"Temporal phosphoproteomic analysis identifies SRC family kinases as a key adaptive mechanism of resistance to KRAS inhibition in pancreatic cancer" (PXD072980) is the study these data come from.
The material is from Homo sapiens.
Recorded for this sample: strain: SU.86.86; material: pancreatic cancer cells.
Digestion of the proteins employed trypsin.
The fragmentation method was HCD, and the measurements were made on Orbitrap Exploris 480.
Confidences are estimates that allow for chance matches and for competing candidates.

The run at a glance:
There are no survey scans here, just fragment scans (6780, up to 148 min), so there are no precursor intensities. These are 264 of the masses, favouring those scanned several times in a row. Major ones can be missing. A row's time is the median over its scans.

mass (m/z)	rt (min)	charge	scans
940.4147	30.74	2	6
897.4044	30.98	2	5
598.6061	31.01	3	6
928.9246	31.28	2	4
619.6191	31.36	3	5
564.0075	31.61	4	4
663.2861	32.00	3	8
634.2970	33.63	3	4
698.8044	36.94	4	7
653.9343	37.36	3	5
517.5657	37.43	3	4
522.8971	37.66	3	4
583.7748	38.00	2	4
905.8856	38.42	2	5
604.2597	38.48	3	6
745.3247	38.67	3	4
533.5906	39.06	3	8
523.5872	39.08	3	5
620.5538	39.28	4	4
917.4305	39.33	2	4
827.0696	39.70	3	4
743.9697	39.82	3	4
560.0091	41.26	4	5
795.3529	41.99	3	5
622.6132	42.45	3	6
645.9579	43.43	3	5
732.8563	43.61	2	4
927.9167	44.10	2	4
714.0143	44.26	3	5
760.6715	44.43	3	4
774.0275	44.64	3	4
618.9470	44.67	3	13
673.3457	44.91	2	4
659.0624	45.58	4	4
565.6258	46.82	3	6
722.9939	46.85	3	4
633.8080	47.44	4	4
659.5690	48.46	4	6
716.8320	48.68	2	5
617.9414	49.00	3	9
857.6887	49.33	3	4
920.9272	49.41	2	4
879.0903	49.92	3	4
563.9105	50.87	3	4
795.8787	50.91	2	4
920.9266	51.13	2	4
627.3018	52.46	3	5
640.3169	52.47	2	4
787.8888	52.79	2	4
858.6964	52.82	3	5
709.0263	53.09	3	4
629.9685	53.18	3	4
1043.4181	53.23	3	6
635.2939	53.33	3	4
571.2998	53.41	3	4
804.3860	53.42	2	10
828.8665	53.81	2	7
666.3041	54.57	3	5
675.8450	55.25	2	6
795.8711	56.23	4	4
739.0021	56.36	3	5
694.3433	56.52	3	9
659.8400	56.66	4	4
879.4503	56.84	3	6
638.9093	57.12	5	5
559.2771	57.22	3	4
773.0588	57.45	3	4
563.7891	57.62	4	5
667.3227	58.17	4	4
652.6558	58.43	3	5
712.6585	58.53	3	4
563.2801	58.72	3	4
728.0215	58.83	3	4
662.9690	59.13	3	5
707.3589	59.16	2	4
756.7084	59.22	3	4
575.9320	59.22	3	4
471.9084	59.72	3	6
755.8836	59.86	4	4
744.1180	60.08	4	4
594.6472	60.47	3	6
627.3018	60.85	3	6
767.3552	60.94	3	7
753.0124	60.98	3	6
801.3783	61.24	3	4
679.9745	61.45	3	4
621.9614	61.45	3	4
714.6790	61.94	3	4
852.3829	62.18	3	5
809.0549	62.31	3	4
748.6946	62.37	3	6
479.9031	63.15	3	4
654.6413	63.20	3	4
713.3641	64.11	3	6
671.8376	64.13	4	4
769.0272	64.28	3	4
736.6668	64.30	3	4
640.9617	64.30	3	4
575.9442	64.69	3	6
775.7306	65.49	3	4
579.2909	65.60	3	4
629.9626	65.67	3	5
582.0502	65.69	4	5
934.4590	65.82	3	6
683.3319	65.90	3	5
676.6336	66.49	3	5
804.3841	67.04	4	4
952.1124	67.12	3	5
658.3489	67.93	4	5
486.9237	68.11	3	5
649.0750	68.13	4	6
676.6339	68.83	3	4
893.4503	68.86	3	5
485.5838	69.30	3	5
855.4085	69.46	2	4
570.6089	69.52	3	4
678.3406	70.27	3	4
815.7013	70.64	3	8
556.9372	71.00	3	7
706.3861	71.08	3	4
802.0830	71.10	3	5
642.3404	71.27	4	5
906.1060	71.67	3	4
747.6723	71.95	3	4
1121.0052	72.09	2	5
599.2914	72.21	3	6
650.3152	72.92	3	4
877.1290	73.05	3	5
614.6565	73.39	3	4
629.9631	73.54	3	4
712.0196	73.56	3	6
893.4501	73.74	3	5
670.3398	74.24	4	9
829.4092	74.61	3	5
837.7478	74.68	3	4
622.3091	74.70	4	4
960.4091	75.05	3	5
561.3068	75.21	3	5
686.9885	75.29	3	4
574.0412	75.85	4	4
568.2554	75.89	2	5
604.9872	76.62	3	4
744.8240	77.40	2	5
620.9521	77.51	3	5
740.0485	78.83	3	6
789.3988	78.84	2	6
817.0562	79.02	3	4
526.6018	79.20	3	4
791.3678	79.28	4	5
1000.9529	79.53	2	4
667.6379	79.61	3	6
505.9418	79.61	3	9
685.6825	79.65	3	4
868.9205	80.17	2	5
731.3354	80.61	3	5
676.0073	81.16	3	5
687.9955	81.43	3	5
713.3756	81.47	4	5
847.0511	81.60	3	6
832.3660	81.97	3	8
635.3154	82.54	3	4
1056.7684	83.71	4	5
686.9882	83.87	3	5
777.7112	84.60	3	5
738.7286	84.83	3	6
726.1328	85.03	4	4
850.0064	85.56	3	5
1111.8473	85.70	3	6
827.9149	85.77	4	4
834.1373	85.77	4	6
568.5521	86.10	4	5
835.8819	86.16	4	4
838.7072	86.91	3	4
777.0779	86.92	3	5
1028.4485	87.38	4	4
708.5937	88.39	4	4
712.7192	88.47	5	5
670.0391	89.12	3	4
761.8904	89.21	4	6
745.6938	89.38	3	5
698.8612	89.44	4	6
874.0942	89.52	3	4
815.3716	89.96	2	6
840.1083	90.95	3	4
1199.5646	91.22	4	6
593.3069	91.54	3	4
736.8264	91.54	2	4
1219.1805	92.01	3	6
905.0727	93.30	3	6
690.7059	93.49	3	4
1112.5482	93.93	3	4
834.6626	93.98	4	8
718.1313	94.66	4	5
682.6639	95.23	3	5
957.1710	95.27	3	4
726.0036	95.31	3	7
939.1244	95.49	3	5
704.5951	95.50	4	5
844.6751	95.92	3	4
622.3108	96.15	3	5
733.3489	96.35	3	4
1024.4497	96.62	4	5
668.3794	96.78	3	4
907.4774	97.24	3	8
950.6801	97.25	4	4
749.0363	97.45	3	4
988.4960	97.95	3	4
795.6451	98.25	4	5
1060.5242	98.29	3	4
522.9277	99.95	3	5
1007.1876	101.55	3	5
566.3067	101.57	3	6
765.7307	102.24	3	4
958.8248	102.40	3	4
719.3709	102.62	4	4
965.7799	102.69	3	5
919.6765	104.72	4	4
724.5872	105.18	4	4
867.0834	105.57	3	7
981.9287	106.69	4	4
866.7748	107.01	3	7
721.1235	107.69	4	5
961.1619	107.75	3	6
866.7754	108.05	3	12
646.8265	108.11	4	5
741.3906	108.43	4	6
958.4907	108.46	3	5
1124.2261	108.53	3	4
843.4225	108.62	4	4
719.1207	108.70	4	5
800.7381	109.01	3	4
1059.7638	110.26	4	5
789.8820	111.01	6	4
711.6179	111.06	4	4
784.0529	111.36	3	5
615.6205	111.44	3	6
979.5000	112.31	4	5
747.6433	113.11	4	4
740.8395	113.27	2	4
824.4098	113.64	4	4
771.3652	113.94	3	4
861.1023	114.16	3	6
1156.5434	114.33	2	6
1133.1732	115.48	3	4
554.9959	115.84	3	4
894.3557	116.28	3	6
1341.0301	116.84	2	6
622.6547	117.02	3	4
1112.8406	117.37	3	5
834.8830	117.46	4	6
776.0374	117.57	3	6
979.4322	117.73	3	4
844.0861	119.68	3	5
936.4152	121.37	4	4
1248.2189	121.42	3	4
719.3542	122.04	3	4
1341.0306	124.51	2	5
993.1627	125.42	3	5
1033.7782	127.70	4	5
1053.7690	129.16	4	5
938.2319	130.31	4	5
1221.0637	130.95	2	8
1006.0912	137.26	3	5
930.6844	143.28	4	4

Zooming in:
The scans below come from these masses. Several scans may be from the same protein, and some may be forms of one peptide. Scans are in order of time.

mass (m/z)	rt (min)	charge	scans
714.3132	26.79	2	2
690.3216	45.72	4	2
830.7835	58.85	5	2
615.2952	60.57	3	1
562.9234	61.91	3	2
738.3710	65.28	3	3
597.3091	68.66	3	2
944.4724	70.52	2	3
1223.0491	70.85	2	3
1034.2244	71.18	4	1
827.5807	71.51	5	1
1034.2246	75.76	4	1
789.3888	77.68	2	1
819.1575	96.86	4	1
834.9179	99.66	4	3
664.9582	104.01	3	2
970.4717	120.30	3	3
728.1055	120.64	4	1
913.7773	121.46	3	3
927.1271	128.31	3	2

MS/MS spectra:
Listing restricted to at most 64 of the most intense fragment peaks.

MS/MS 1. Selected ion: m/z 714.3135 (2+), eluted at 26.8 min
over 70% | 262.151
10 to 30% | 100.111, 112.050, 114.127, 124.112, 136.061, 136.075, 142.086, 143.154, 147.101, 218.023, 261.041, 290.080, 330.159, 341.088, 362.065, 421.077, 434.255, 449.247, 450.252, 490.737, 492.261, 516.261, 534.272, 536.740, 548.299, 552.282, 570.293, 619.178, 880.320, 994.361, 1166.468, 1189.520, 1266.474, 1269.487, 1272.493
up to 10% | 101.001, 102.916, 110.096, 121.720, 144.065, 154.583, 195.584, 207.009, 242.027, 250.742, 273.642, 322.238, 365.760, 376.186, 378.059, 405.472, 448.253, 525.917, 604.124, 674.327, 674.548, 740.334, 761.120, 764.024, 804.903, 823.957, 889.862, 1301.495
Peak identities:
- 262.151: y(2)
- 1166.468: b(6)
- 548.299: b(2)
- 994.361: y(7)
- 880.320: y(6)
- 136.075: Imm-Y
- 434.255: b(1)
- 619.178: internal PYY(ph)D
Suggested sequence: (tmtpro)-ENPYY(ph)DSR
Confidence in the match: 50%
Other possibilities: (tmtpro)-ENPY(ph)YDSR (prob. 35%)
The doubt is over which residue is modified.

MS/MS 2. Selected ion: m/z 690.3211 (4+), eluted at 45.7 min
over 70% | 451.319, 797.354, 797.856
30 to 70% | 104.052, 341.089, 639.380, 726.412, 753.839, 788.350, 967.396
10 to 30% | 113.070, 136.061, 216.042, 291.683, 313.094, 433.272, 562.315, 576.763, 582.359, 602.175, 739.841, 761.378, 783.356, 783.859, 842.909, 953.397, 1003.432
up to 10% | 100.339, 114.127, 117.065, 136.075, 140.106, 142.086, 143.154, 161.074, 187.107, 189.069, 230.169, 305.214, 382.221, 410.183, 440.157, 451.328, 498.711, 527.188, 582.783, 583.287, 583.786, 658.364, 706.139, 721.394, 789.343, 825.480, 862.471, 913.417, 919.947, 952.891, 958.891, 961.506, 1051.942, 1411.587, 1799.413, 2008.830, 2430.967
Peak identities:
- 797.856: b(10)²⁺ M+1
- 451.319: y(1)
- 797.354: b(10)²⁺
- 639.380: y(3)
- 753.839: b(9)²⁺
- 104.052: Imm-M
- 967.396: b(12)²⁺
- 341.089: internal PY(ph)
- 788.350: b(10)-H2O²⁺
- 726.412: y(4)
- 313.094: internal PY(ph)-CO
- 582.359: y(2)
- 576.763: b(6)²⁺
- 216.042: Imm-Y(ph)
- 433.272: b(1)
- 291.683: y(2)²⁺
- 562.315: b(2)
- 305.214: intact tag
- 440.157: internal PY(ph)V
- 527.188: internal SPY(ph)V
- 583.786: y(7)²⁺ M+1
- 825.480: y(5)
- 583.287: y(7)²⁺
- 958.891: b(12)-NH3²⁺
- 161.074: internal GM-CO
- 187.107: internal VS
- 189.069: internal GM
- 382.221: internal RPQ
- 1051.942: b(14)-NH3²⁺
- 136.075: Imm-Y
Suggested sequence: (tmtpro)-QEC(cam)NC(cam)RPQESPY(ph)VSGMK(tmtpro)
Confidence in the match: 95%

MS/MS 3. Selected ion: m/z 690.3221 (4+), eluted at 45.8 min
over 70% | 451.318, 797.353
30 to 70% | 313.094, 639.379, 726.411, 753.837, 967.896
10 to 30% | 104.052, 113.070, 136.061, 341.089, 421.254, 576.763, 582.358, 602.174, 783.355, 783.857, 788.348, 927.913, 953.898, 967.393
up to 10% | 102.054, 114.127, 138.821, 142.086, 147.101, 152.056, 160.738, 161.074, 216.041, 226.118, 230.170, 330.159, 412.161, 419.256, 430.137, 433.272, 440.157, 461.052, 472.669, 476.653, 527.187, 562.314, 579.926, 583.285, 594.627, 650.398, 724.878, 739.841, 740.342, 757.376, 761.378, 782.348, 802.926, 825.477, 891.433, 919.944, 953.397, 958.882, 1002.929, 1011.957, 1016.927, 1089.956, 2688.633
Same precursor as scan 2 and at about the same time. Shared peaks include that scan's b(10)²⁺, b(12)²⁺, y(1), y(2), y(3), y(4), y(5) and y(7)²⁺.
Peak identities:
- 451.318: y(1)
- 797.353: b(10)²⁺
- 726.411: y(4)
- 639.379: y(3)
- 313.094: internal PY(ph)-CO
- 967.896: b(12)²⁺ M+1
- 753.837: b(9)²⁺
- 788.348: b(10)-H2O²⁺
- 104.052: Imm-M
- 341.089: internal PY(ph)
- 967.393: b(12)²⁺
- 576.763: b(6)²⁺
- 582.358: y(2)
- 433.272: b(1)
- 527.187: internal SPY(ph)V
- 216.041: Imm-Y(ph)
- 102.054: Imm-E
- 1016.927: b(13)²⁺
- 583.285: y(7)²⁺
- 562.314: b(2)
- 825.477: y(5)
- 958.882: b(12)-NH3²⁺
- 440.157: internal PY(ph)V
- 226.118: internal PQ
- 430.137: internal Y(ph)VS
Suggested sequence: (tmtpro)-QEC(cam)NC(cam)RPQESPY(ph)VSGMK(tmtpro)
Confidence in the match: 95%

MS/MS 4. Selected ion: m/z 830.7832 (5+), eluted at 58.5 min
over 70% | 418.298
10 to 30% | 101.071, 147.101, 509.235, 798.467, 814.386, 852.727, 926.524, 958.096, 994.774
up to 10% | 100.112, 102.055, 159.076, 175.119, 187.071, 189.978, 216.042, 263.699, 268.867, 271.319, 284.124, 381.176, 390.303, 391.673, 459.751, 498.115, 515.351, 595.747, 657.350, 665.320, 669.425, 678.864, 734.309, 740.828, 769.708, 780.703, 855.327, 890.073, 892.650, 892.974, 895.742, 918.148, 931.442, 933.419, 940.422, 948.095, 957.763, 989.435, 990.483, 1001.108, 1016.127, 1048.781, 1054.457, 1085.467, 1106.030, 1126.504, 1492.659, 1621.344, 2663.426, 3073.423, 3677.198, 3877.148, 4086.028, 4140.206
Peak identities:
- 418.298: b(1)
- 798.467: b(5)
- 509.235: internal PPGEQ
- 926.524: b(6)
- 101.071: Imm-Q
- 381.176: internal PPGE
- 990.483: y(9)
- 678.864: y(12)²⁺
- 669.425: b(4)
- 102.055: Imm-E
- 175.119: y(1)
- 390.303: a(1)
- 665.320: y(6)
- 515.351: b(2)
- 284.124: internal PGE
- 216.042: Imm-Y(ph)
Suggested sequence: (tmtpro)-LPPGEQC(cam)EGEEDTEY(ph)M(ox)TPSSRPLRPLDTSQSSR
Confidence in the match: 65%
Other possibilities: (tmtpro)-LPPGEQC(cam)EGEEDTEYM(ox)T(ph)PSSRPLRPLDTSQSSR (prob. 10%); (tmtpro)-LPPGEQC(cam)EGEEDT(ph)EYM(ox)TPSSRPLRPLDTSQSSR (prob. 5%)
The doubt is over which residue is modified.

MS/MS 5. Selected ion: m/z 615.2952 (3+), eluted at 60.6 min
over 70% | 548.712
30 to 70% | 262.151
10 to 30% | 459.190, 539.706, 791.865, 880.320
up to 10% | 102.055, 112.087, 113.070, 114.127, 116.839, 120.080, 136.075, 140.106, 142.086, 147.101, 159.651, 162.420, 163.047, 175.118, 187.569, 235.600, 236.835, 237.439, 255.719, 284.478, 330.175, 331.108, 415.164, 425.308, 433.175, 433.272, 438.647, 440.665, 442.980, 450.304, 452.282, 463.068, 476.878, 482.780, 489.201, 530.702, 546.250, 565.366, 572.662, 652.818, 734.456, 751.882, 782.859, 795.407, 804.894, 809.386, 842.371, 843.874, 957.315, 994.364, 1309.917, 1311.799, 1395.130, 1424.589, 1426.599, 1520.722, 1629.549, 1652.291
Peak identities:
- 262.151: y(2)
- 880.320: y(6)
- 791.865: b(9)²⁺
- 482.780: b(5)²⁺
- 175.118: y(1)
- 565.366: b(2)
- 136.075: Imm-Y
- 120.080: Imm-F
- 112.087: Imm-R-NH3
- 452.282: b(1)
- 782.859: b(9)-H2O²⁺
- 440.665: y(6)²⁺
- 102.055: Imm-E
- 994.364: y(7)
- 652.818: b(7)²⁺
Suggested sequence: (tmtpro)-FLRENPY(ph)YDSR
Confidence in the match: 85%
Other possibilities: (tmtpro)-FLRENPYY(ph)DSR (prob. 10%)
The doubt is over which residue is modified.

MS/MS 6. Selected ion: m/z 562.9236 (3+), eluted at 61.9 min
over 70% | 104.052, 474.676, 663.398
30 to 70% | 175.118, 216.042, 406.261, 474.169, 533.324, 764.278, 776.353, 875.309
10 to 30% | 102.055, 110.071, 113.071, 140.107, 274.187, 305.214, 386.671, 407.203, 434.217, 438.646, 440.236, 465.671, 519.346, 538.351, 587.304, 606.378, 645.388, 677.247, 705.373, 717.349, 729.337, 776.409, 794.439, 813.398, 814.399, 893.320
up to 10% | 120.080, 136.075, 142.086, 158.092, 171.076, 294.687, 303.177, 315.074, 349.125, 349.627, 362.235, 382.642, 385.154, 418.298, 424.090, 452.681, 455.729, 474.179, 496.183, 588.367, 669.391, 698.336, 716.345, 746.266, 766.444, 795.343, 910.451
Peak identities:
- 663.398: b(4)
- 104.052: Imm-M
- 216.042: Imm-Y(ph)
- 764.278: y(5)
- 875.309: y(6)-H2O
- 175.118: y(1)
- 406.261: b(1)
- 102.055: Imm-E
- 438.646: y(6)-NH3²⁺
- 434.217: y(3)
- 893.320: y(6)
- 677.247: y(4)
- 645.388: b(4)-H2O
- 794.439: b(5)
- 519.346: b(2)
- 606.378: b(3)
- 274.187: y(2)
- 305.214: intact tag
- 136.075: Imm-Y
- 766.444: a(5)
- 746.266: y(5)-H2O
- 158.092: y(1)-NH3
- 382.642: y(5)²⁺
- 588.367: b(3)-H2O
Suggested sequence: (tmtpro)-TLSGMESY(ph)C(cam)VR
Confidence in the match: 99%

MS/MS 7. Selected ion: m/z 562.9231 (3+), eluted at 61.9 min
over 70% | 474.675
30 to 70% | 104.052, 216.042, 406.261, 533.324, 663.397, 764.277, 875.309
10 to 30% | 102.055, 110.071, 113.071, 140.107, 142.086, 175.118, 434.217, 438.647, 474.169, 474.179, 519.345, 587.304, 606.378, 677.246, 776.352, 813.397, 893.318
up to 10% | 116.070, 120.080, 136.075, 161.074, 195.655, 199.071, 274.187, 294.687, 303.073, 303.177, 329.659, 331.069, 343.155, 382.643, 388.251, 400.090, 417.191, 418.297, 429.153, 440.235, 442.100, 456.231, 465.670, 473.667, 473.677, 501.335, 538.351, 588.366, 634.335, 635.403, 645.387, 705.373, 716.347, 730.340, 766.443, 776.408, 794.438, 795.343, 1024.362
The same precursor as scan 6 and at about the same time. The peaks in common include scan 6's b(5), y(1), y(2), y(3), y(4), y(5), y(5)²⁺ and y(6).
Peak identities:
- 663.397: b(4)
- 764.277: y(5)
- 216.042: Imm-Y(ph)
- 104.052: Imm-M
- 875.309: y(6)-H2O
- 406.261: b(1)
- 175.118: y(1)
- 677.246: y(4)
- 102.055: Imm-E
- 434.217: y(3)
- 438.647: y(6)-NH3²⁺
- 893.318: y(6)
- 606.378: b(3)
- 519.345: b(2)
- 766.443: a(5)
- 645.387: b(4)-H2O
- 382.643: y(5)²⁺
- 303.073: internal SY(ph)-CO
- 794.438: b(5)
- 274.187: y(2)
- 635.403: a(4)
- 588.366: b(3)-H2O
- 417.191: y(3)-NH3
- 136.075: Imm-Y
- 331.069: internal SY(ph)
- 501.335: b(2)-H2O
- 1024.362: y(7)
Suggested sequence: (tmtpro)-TLSGMESY(ph)C(cam)VR
Confidence in the match: 99%

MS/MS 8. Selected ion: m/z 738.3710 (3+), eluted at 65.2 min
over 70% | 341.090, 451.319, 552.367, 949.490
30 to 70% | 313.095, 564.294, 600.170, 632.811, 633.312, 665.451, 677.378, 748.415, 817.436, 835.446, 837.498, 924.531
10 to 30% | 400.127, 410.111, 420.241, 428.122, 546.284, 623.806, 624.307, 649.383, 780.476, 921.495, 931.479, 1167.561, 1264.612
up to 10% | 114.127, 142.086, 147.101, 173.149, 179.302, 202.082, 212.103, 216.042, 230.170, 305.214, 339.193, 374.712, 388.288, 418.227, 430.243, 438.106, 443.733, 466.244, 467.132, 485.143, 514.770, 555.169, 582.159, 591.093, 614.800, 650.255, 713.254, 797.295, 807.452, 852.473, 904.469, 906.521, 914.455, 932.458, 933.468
Peak identities:
- 552.367: y(2)
- 949.490: b(7)
- 341.090: internal PY(ph)
- 451.319: y(1)
- 677.378: b(4)
- 633.312: y(8)²⁺ M+1
- 748.415: b(5)
- 600.170: internal PY(ph)SGD
- 313.095: internal PY(ph)-CO
- 924.531: y(6)
- 632.811: y(8)²⁺
- 564.294: b(3)
- 665.451: y(3)
- 835.446: b(6)
- 817.436: b(6)-H2O
- 837.498: y(5)
- 931.479: b(7)-H2O
- 428.122: internal PY(ph)S
- 649.383: a(4)
- 624.307: y(8)-H2O²⁺ M+1
- 921.495: a(7)
- 780.476: y(4)
- 420.241: b(1)
- 546.284: b(3)-H2O
- 410.111: internal PY(ph)S-H2O
- 1167.561: y(7)
- 623.806: y(8)-H2O²⁺
- 1264.612: y(8)
- 906.521: y(6)-H2O
- 216.042: Imm-Y(ph)
- 713.254: internal PY(ph)SGDL
- 485.143: internal PY(ph)SG
- 305.214: intact tag
- 807.452: a(6)
- 212.103: internal NP
- 933.468: b(7)-NH3 M+1
- 202.082: internal SN
- 932.458: b(7)-NH3
Suggested sequence: (tmtpro)-DGSLASNPY(ph)SGDLTK(tmtpro)
Confidence in the match: 99%

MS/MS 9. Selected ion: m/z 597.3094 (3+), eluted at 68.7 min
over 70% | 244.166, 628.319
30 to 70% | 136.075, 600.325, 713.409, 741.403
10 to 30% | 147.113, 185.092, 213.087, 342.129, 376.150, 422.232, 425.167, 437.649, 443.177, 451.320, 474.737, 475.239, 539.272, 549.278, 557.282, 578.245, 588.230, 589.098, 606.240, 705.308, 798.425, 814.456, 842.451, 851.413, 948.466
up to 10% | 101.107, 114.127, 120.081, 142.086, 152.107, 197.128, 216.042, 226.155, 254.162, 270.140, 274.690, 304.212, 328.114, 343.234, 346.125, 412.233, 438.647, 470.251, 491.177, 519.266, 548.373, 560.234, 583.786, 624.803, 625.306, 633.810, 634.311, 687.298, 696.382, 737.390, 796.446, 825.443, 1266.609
Peak identities:
- 628.319: b(2)
- 741.403: b(3)
- 713.409: a(3)
- 600.325: a(2)
- 842.451: b(4)
- 814.456: a(4)
- 474.737: y(7)²⁺
Suggested sequence: (tmtpro)-S(ph)RLTHLS(ph)LSRR
Confidence in the match: 35%
Other possibilities: (tmtpro)-S(ph)RLTHLSLS(ph)RR (prob. 30%)
The doubt is over which residue is modified.

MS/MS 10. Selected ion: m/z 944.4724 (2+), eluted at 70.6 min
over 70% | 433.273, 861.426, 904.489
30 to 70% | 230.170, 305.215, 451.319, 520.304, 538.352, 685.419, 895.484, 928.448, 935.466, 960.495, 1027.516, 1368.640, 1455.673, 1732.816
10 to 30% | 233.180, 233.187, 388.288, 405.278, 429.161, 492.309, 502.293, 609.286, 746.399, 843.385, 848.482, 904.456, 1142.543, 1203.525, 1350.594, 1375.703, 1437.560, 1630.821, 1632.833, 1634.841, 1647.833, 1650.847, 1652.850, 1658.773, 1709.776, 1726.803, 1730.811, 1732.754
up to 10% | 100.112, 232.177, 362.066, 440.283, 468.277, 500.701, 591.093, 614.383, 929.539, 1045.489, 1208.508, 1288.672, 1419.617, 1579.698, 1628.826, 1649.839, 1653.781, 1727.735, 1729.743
Peak identities:
- 861.426: b(5)
- 433.273: b(1)
- 520.304: b(2)
- 451.319: y(1)
- 935.466: parent-H2O²⁺
- 538.352: y(2)
- 960.495: b(6)
- 1368.640: y(8)
- 928.448: y(4)
- 1027.516: y(5)
- 305.215: intact tag
- 895.484: parent-H3PO4²⁺
- 685.419: y(3)
- 1455.673: y(9)
- 1142.543: y(6)
- 746.399: b(4)
- 1203.525: b(7)
- 405.278: a(1)
- 492.309: a(2)
- 1350.594: b(8)
- 502.293: b(2)-H2O
- 429.161: internal SPED
- 1419.617: b(9)-H2O
Suggested sequence: (tmtpro)-QSPEDVY(ph)FSK(tmtpro)
Confidence in the match: 99%

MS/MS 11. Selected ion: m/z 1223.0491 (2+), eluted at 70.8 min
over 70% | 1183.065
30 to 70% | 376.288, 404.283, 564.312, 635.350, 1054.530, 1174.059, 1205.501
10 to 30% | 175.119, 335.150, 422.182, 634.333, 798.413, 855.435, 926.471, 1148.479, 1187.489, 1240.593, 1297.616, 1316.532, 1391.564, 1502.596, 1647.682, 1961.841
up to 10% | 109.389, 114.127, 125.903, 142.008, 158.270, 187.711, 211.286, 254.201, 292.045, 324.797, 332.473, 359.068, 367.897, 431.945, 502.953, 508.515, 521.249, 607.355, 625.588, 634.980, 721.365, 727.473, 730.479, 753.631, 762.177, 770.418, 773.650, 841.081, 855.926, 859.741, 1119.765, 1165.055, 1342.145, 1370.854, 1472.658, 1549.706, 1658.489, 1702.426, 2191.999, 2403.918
Peak identities:
- 404.283: b(1)
- 1205.501: y(10)
- 1174.059: parent-H3PO4²⁺
- 635.350: b(3)
- 564.312: b(2)
- 1054.530: b(7)
- 376.288: a(1)
- 798.413: b(4)
- 422.182: y(3)
- 175.119: y(1)
- 1391.564: y(12)
- 926.471: b(6)
- 855.435: b(5)
- 1316.532: y(11)-H2O
- 1647.682: y(15)
- 1240.593: b(9)
- 1297.616: b(10)
- 335.150: y(2)
- 1502.596: y(13)-NH3
- 1148.479: y(9)
- 634.333: y(5)
- 1187.489: y(10)-H2O
- 721.365: y(6)
- 607.355: a(3)
- 521.249: y(4)
- 770.418: a(4)
Suggested sequence: (tmtpro)-VC(cam)AYGAQGEGPY(ph)SSLVSC(cam)R
Confidence in the match: 99%

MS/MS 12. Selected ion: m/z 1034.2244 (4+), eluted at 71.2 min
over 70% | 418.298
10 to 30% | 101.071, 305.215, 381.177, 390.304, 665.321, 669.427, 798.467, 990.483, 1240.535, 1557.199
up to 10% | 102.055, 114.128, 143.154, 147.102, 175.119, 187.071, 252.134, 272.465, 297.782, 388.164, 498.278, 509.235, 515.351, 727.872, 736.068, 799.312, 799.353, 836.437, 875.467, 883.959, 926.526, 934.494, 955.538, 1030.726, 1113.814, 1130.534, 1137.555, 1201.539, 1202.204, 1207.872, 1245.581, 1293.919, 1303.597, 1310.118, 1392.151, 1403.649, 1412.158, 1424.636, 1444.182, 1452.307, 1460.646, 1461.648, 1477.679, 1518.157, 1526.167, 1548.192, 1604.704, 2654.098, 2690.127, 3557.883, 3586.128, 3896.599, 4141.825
Peak identities:
- 418.298: b(1)
- 390.304: a(1)
- 665.321: y(6)
- 798.467: b(5)
- 101.071: Imm-Q
- 381.177: internal PPGE
- 669.427: b(4)
- 990.483: y(9)
- 305.215: intact tag
- 926.526: b(6)
- 883.959: y(16)-NH3²⁺
- 515.351: b(2)
- 102.055: Imm-E
- 509.235: internal PPGEQ
- 175.119: y(1)
- 252.134: internal PPG
Suggested sequence: (tmtpro)-LPPGEQC(cam)EGEEDTEY(ph)MTPSSRPLRPLDTSQSSR
Confidence in the match: 70%
Other possibilities: (tmtpro)-LPPGEQC(cam)EGEEDTEYMT(ph)PSSRPLRPLDTSQSSR (prob. 10%); (tmtpro)-LPPGEQC(cam)EGEEDT(ph)EYMTPSSRPLRPLDTSQSSR (prob. 5%)
The doubt is over which residue is modified.

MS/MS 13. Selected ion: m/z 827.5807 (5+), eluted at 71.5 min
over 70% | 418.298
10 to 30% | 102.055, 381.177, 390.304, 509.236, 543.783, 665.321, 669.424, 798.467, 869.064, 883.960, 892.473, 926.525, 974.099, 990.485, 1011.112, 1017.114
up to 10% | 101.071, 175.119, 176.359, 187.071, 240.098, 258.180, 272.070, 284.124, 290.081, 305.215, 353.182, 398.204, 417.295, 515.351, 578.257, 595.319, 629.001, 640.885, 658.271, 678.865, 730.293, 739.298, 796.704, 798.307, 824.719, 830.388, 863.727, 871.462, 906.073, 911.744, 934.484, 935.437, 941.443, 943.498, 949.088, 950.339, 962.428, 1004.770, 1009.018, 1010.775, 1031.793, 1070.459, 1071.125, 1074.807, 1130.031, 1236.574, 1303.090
Peak identities:
- 418.298: b(1)
- 798.467: b(5)
- 381.177: internal PPGE
- 883.960: y(16)-NH3²⁺
- 665.321: y(6)
- 509.236: internal PPGEQ
- 892.473: y(16)²⁺
- 390.304: a(1)
- 669.424: b(4)
- 102.055: Imm-E
- 926.525: b(6)
- 990.485: y(9)
- 678.865: y(12)²⁺
- 101.071: Imm-Q
- 830.388: y(21)³⁺
- 595.319: y(16)³⁺
- 284.124: internal PGE
- 272.070: internal C(cam)E-H2O
- 1236.574: y(21)-NH3²⁺
- 911.744: y(23)³⁺
- 187.071: internal GE
- 305.215: intact tag
- 934.484: y(17)-NH3²⁺
- 290.081: internal C(cam)E
- 515.351: b(2)
- 175.119: y(1)
- 1130.031: y(19)²⁺
- 796.704: y(20)³⁺
- 629.001: y(17)³⁺
Suggested sequence: (tmtpro)-LPPGEQC(cam)EGEEDTEY(ph)MTPSSRPLRPLDTSQSSR
Confidence in the match: 65%
Other possibilities: (tmtpro)-LPPGEQC(cam)EGEEDTEYMT(ph)PSSRPLRPLDTSQSSR (prob. 20%)
The doubt is over which residue is modified.

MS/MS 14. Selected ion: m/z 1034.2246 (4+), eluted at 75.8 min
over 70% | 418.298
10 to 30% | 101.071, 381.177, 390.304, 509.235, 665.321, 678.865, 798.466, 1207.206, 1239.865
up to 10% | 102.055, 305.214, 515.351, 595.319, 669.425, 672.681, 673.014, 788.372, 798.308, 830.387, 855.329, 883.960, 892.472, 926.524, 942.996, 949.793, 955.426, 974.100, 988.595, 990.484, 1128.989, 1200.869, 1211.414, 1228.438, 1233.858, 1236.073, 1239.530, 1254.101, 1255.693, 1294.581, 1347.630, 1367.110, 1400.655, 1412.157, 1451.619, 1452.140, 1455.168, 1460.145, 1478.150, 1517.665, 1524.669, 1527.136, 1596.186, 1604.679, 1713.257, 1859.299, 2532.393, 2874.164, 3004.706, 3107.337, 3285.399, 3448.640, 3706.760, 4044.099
Peak identities:
- 418.298: b(1)
- 665.321: y(6)
- 1239.865: y(32)³⁺ M+1
- 390.304: a(1)
- 798.466: b(5)
- 509.235: internal PPGEQ
- 381.177: internal PPGE
- 101.071: Imm-Q
- 678.865: y(12)²⁺
- 926.524: b(6)
- 892.472: y(16)²⁺
- 595.319: y(16)³⁺
- 515.351: b(2)
- 1460.145: y(25)²⁺
- 673.014: y(18)³⁺ M+1
- 1367.110: y(23)²⁺
- 102.055: Imm-E
- 883.960: y(16)-NH3²⁺
- 830.387: y(21)³⁺
- 1604.679: y(27)²⁺
- 990.484: y(9)
- 1524.669: y(26)²⁺
- 942.996: y(17)²⁺
- 669.425: b(4)
- 1239.530: y(32)³⁺
- 305.214: intact tag
- 672.681: y(18)³⁺
- 1451.619: y(25)-NH3²⁺
- 1236.073: y(21)-H2O²⁺
Suggested sequence: (tmtpro)-LPPGEQC(cam)EGEEDTEY(ph)MTPSSRPLRPLDTSQSSR
Confidence in the match: 85%

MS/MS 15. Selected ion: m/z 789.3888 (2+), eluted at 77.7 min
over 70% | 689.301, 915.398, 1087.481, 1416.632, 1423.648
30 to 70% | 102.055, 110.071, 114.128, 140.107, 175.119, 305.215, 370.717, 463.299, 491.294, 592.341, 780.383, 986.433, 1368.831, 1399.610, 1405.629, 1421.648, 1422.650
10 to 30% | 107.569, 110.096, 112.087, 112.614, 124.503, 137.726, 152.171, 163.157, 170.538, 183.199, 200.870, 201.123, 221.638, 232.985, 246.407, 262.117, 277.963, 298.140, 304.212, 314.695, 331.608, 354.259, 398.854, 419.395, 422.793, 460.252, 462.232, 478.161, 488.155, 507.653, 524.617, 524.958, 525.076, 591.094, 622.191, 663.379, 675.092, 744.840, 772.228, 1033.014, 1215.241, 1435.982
Peak identities:
- 915.398: y(7)
- 1087.481: y(9)
- 689.301: y(5)
- 491.294: b(1)
- 463.299: a(1)
- 592.341: b(2)
- 102.055: Imm-E
- 780.383: parent-H2O²⁺
- 175.119: y(1)
- 986.433: y(8)
- 305.215: intact tag
- 663.379: b(3)
- 298.140: internal APE
- 112.087: Imm-R-NH3
- 488.155: y(3)-NH3
Suggested sequence: (tmtpro)-WTAPEAISY(ph)R
Confidence in the match: 99%

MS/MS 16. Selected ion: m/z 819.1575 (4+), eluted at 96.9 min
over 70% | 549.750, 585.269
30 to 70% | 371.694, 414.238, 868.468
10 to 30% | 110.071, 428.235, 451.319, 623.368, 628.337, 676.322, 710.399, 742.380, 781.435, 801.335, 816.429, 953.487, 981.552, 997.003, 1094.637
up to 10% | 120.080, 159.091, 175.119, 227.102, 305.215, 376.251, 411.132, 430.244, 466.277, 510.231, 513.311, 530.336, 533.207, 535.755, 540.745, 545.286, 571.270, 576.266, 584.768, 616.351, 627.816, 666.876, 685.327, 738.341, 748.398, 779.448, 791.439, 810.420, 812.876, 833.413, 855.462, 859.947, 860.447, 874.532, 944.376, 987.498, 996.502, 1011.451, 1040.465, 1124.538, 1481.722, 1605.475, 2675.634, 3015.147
Peak identities:
- 549.750: b(7)²⁺
- 585.269: b(8)²⁺
- 371.694: b(5)²⁺
- 868.468: y(6)
- 981.552: y(7)
- 710.399: y(4)
- 110.071: Imm-H
- 451.319: y(1)
- 428.235: b(6)²⁺
- 781.435: y(5)
- 676.322: b(10)-H2O²⁺
- 997.003: y(16)²⁺ M+1
- 816.429: y(13)²⁺
- 742.380: b(5)
- 628.337: b(3)
- 623.368: y(3)
- 1094.637: y(8)
- 159.091: Imm-W
- 540.745: b(7)-H2O²⁺
- 996.502: y(16)²⁺
- 513.311: b(2)
- 987.498: y(16)-H2O²⁺
- 860.447: y(14)²⁺ M+1
- 685.327: b(10)²⁺
- 576.266: b(8)-H2O²⁺
- 376.251: b(1)
- 855.462: b(6)
- 812.876: b(12)-H2O²⁺
- 666.876: y(10)²⁺
- 305.215: intact tag
- 616.351: y(9)²⁺
- 859.947: y(14)²⁺
Suggested sequence: (tmtpro)-AHDGGIY(ph)AISWSPDSTHLLSASGDK(tmtpro)
Confidence in the match: 99%

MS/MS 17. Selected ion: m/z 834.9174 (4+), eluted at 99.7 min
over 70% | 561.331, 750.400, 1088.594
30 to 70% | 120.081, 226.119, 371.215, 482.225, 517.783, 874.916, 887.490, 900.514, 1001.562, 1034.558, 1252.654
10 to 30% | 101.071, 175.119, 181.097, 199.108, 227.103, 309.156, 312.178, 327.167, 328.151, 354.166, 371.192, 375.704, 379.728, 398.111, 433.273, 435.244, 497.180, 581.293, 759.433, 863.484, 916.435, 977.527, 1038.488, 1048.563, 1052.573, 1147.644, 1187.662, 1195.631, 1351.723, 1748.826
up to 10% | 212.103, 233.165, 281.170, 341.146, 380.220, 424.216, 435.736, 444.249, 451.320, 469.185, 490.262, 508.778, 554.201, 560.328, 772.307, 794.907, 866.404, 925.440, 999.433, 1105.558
Peak identities:
- 750.400: y(6)
- 561.331: b(2)
- 120.081: Imm-F
- 874.916: y(15)²⁺
- 887.490: b(5)
- 1252.654: y(11)
- 482.225: internal PETPG
- 226.119: internal QP
- 1034.558: b(6)
- 433.273: b(1)
- 1048.563: y(9)
- 398.111: internal PGY(ph)
- 977.527: y(8)
- 497.180: internal PGY(ph)V
- 1351.723: y(12)
- 312.178: y(2)
- 863.484: y(7)
- 175.119: y(1)
- 181.097: internal PT-H2O
- 101.071: Imm-Q
- 1038.488: y(18)²⁺
- 759.433: b(4)
- 227.103: internal PE
- 309.156: internal QPT-H2O
- 1195.631: y(10)
- 327.167: internal QPT
- 199.108: internal PT
- 328.151: internal PET
- 375.704: y(6)²⁺
- 1147.644: b(7)
- 1748.826: y(15)
- 916.435: y(16)-H2O²⁺
- 341.146: internal NPE
- 212.103: internal NP
- 490.262: internal TQFI
- 925.440: y(16)²⁺
- 554.201: internal PGY(ph)VG
- 866.404: y(15)-NH3²⁺
Suggested sequence: (tmtpro)-QQPTQFINPETPGY(ph)VGFANLPNQVHR
Confidence in the match: 99%

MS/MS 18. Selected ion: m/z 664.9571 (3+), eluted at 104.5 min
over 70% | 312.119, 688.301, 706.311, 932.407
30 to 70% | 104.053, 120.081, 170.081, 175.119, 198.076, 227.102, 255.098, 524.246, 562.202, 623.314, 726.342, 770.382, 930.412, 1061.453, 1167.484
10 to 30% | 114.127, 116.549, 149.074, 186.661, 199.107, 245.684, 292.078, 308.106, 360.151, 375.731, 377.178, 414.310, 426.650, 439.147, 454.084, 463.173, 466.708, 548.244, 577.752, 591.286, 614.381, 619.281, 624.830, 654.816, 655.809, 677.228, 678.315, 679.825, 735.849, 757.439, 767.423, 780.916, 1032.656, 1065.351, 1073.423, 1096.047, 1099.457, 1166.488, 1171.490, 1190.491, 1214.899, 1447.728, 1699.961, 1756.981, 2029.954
Peak identities:
- 932.407: b(5)
- 688.301: b(3)-H2O
- 706.311: b(3)
- 524.246: y(4)
- 770.382: y(6)
- 623.314: y(5)
- 120.081: Imm-F
- 930.412: y(7)
- 175.119: y(1)
- 227.102: internal PE
- 104.053: Imm-M
- 1061.453: y(8)
- 619.281: b(2)
- 377.178: y(3)
- 308.106: internal C(cam)F
- 591.286: a(2)
- 292.078: internal MC(cam)
- 548.244: b(1)
- 199.107: internal PE-CO
- 439.147: internal MC(cam)F
- 678.315: a(3)
- 1190.491: y(9)
- 360.151: y(3)-NH3
Suggested sequence: (tmtpro)-Y(ph)ASPEMC(cam)FVFSDR
Confidence in the match: 99%

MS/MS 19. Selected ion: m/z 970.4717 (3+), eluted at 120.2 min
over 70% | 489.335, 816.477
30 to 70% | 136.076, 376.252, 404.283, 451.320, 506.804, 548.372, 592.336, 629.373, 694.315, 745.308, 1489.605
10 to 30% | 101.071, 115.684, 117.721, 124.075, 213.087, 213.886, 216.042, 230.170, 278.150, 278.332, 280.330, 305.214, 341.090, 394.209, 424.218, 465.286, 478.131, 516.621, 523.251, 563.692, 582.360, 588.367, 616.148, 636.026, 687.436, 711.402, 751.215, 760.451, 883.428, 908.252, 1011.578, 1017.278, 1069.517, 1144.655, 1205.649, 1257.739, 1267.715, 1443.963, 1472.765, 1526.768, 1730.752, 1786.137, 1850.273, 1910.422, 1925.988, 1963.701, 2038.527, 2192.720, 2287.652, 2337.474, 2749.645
Peak identities:
- 816.477: b(5)
- 136.076: Imm-Y
- 451.320: y(1)
- 1489.605: y(8)
- 404.283: b(1)
- 745.308: y(8)²⁺
- 305.214: intact tag
- 1144.655: b(8)
- 582.360: y(2)
- 1257.739: b(9)
- 711.402: y(3)
- 216.042: Imm-Y(ph)
- 908.252: internal PYC(cam)DY(ph)E
- 687.436: b(4)
- 588.367: b(3)
Suggested sequence: (tmtpro)-VPSVELTNLYPYC(cam)DY(ph)EMK(tmtpro)
Confidence in the match: 65%
Other possibilities: (tmtpro)-VPSVELTNLYPY(ph)C(cam)DYEMK(tmtpro) (prob. 35%)
The doubt is over which residue is modified.

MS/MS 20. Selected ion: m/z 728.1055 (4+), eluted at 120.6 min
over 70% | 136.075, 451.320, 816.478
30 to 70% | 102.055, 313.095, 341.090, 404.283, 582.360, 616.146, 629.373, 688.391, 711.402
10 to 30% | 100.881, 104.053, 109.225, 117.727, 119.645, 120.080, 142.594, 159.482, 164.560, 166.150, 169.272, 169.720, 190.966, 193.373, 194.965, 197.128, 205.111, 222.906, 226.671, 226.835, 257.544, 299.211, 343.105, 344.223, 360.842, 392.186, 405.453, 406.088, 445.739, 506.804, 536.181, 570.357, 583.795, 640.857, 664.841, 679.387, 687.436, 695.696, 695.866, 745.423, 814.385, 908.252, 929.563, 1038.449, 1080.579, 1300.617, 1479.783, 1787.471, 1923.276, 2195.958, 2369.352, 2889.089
Peak identities:
- 816.478: b(5)
- 136.075: Imm-Y
- 451.320: y(1)
- 582.360: y(2)
- 404.283: b(1)
- 711.402: y(3)
- 102.055: Imm-E
- 570.357: b(3)-H2O
- 687.436: b(4)
- 929.563: b(6)
- 536.181: internal PYC(cam)D
- 908.252: internal PYC(cam)DY(ph)E
- 104.053: Imm-M
Suggested sequence: (tmtpro)-VPSVELTNLYPYC(cam)DY(ph)EMK(tmtpro)
Confidence in the match: 35%
Other possibilities: (tmtpro)-VPSVELTNLY(ph)PYC(cam)DYEMK(tmtpro) (prob. 25%); (tmtpro)-VPSVELTNLYPY(ph)C(cam)DYEMK(tmtpro) (prob. 25%)
The doubt is over which residue is modified.

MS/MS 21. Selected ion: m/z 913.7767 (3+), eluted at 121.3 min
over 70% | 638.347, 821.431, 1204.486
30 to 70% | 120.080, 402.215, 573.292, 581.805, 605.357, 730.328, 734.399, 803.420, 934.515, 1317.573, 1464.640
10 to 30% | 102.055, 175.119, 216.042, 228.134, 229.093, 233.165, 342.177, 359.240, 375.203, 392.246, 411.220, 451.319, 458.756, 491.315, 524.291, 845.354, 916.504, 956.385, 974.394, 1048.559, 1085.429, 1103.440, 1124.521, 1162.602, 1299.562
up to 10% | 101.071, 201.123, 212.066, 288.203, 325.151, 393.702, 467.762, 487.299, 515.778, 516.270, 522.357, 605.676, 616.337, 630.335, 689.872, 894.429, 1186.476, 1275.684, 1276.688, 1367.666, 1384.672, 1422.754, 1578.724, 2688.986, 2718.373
Peak identities:
- 1204.486: y(9)
- 821.431: b(5)
- 934.515: b(6)
- 734.399: b(4)
- 120.080: Imm-F
- 803.420: b(5)-H2O
- 1464.640: y(11)
- 730.328: y(5)
- 605.357: b(3)
- 1317.573: y(10)
- 175.119: y(1)
- 491.315: b(2)
- 342.177: internal LNN
- 1162.602: b(8)
- 1048.559: b(7)
- 229.093: internal NN
- 956.385: y(7)-H2O
- 845.354: y(6)
- 1085.429: y(8)-H2O
- 1103.440: y(8)
- 974.394: y(7)
- 102.055: Imm-E
- 1299.562: y(10)-H2O
- 228.134: internal LN
- 392.246: b(1)
- 375.203: internal NLF
- 916.504: b(6)-H2O
- 359.240: y(3)
- 216.042: Imm-Y(ph)
- 1276.688: b(9) M+1
- 101.071: Imm-Q
- 1275.684: b(9)
- 1422.754: b(10)
- 487.299: y(4)
- 1186.476: y(9)-H2O
- 288.203: y(2)
- 201.123: internal SL
Suggested sequence: (tmtpro)-SVNESLNNLFITEEDY(ph)QALR
Confidence in the match: 99%

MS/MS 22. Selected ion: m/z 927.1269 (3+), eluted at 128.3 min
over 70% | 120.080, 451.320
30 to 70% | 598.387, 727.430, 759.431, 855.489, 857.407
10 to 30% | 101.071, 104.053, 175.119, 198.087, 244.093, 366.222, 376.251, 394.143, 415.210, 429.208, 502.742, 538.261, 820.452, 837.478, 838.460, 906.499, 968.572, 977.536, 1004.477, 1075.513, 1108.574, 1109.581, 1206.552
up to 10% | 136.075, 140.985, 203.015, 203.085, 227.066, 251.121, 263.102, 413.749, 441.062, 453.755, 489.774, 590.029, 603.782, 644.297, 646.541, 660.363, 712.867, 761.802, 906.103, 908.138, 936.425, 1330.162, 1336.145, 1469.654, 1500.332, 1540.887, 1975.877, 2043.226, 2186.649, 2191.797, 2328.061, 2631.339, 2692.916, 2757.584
Peak identities:
- 120.080: Imm-F
- 451.320: y(1)
- 598.387: y(2)
- 855.489: y(4)
- 857.407: b(5)
- 727.430: y(3)
- 759.431: b(5)-H3PO4
- 1075.513: b(7)
- 376.251: b(1)
- 968.572: y(5)
- 1004.477: b(6)
- 1206.552: b(8)
- 101.071: Imm-Q
- 838.460: y(4)-NH3
- 104.053: Imm-M
- 977.536: b(7)-H3PO4
- 906.499: b(6)-H3PO4
- 244.093: internal DQ
- 837.478: y(4)-H2O
- 394.143: internal MFD
- 1109.581: b(8)-H3PO4 M+1
- 1108.574: b(8)-H3PO4
- 263.102: internal FD
- 660.363: b(4)-H3PO4
- 203.085: internal AM
- 644.297: b(3)
Suggested sequence: (tmtpro)-ATS(ph)NVFAMFDQSQIQEFK(tmtpro)
Confidence in the match: 55%
Other possibilities: (tmtpro)-AT(ph)SNVFAMFDQSQIQEFK(tmtpro) (prob. 40%)
The doubt is over which residue is modified.

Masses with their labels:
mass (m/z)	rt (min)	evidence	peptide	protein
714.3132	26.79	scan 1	(tmtpro)-ENPYY(ph)DSR (site uncertain)	CLTC
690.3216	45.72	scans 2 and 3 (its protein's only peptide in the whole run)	(tmtpro)-QEC(cam)NC(cam)RPQESPY(ph)VSGMK(tmtpro)	MID2 (rests on one peptide)
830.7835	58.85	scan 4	(tmtpro)-LPPGEQC(cam)EGEEDTEY(ph)M(ox)TPSSRPLRPLDTSQSSR (uncertain)	CBL, if the peptide is right
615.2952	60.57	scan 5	(tmtpro)-FLRENPY(ph)YDSR (site uncertain)	CLTC
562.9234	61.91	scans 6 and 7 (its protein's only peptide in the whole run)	(tmtpro)-TLSGMESY(ph)C(cam)VR	CCT4 (rests on one peptide)
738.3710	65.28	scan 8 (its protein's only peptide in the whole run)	(tmtpro)-DGSLASNPY(ph)SGDLTK(tmtpro)	UBAP2L (rests on one peptide)
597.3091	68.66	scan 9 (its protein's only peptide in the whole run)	(tmtpro)-S(ph)RLTHLS(ph)LSRR (only a guess)	CDC25B, if the peptide is right (rests on one peptide)
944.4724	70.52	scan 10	(tmtpro)-QSPEDVY(ph)FSK(tmtpro)	EPHA2
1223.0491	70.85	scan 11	(tmtpro)-VC(cam)AYGAQGEGPY(ph)SSLVSC(cam)R	ITGB4
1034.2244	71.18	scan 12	(tmtpro)-LPPGEQC(cam)EGEEDTEY(ph)MTPSSRPLRPLDTSQSSR (site uncertain)	CBL
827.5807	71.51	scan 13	(tmtpro)-LPPGEQC(cam)EGEEDTEY(ph)MTPSSRPLRPLDTSQSSR (site uncertain)	CBL
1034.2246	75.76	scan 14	(tmtpro)-LPPGEQC(cam)EGEEDTEY(ph)MTPSSRPLRPLDTSQSSR	CBL
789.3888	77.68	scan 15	(tmtpro)-WTAPEAISY(ph)R	EPHA2
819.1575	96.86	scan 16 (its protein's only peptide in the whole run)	(tmtpro)-AHDGGIY(ph)AISWSPDSTHLLSASGDK(tmtpro)	WDR1 (rests on one peptide)
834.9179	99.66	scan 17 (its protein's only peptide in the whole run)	(tmtpro)-QQPTQFINPETPGY(ph)VGFANLPNQVHR	SEPTIN2 (rests on one peptide)
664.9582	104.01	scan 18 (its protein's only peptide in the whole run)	(tmtpro)-Y(ph)ASPEMC(cam)FVFSDR	ADSL (rests on one peptide)
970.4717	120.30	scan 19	(tmtpro)-VPSVELTNLYPYC(cam)DY(ph)EMK(tmtpro) (site uncertain)	ITGB4
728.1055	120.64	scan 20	(tmtpro)-VPSVELTNLYPYC(cam)DY(ph)EMK(tmtpro) (site uncertain)	ITGB4
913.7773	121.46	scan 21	(tmtpro)-SVNESLNNLFITEEDY(ph)QALR	CLTC
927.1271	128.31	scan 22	(tmtpro)-ATS(ph)NVFAMFDQSQIQEFK(tmtpro) (site uncertain)	MYL12A (or a close relative)

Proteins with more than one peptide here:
- Scans 1, 5 and 21: 3 peptides of Clathrin heavy chain 1 (CLTC, Q00610). These scans cover residues 893-903 and 1462-1481 of its 1675 residues.
- Scans 10 and 15: 2 peptides of Ephrin type-A receptor 2 (EPHA2, P29317). These scans cover residues 569-578 and 783-792 of its 976 residues.
- Scans 11, 19 and 20: 2 peptides of Integrin beta-4 (ITGB4, P16144). These scans cover residues 1178-1214 of its 1822 residues.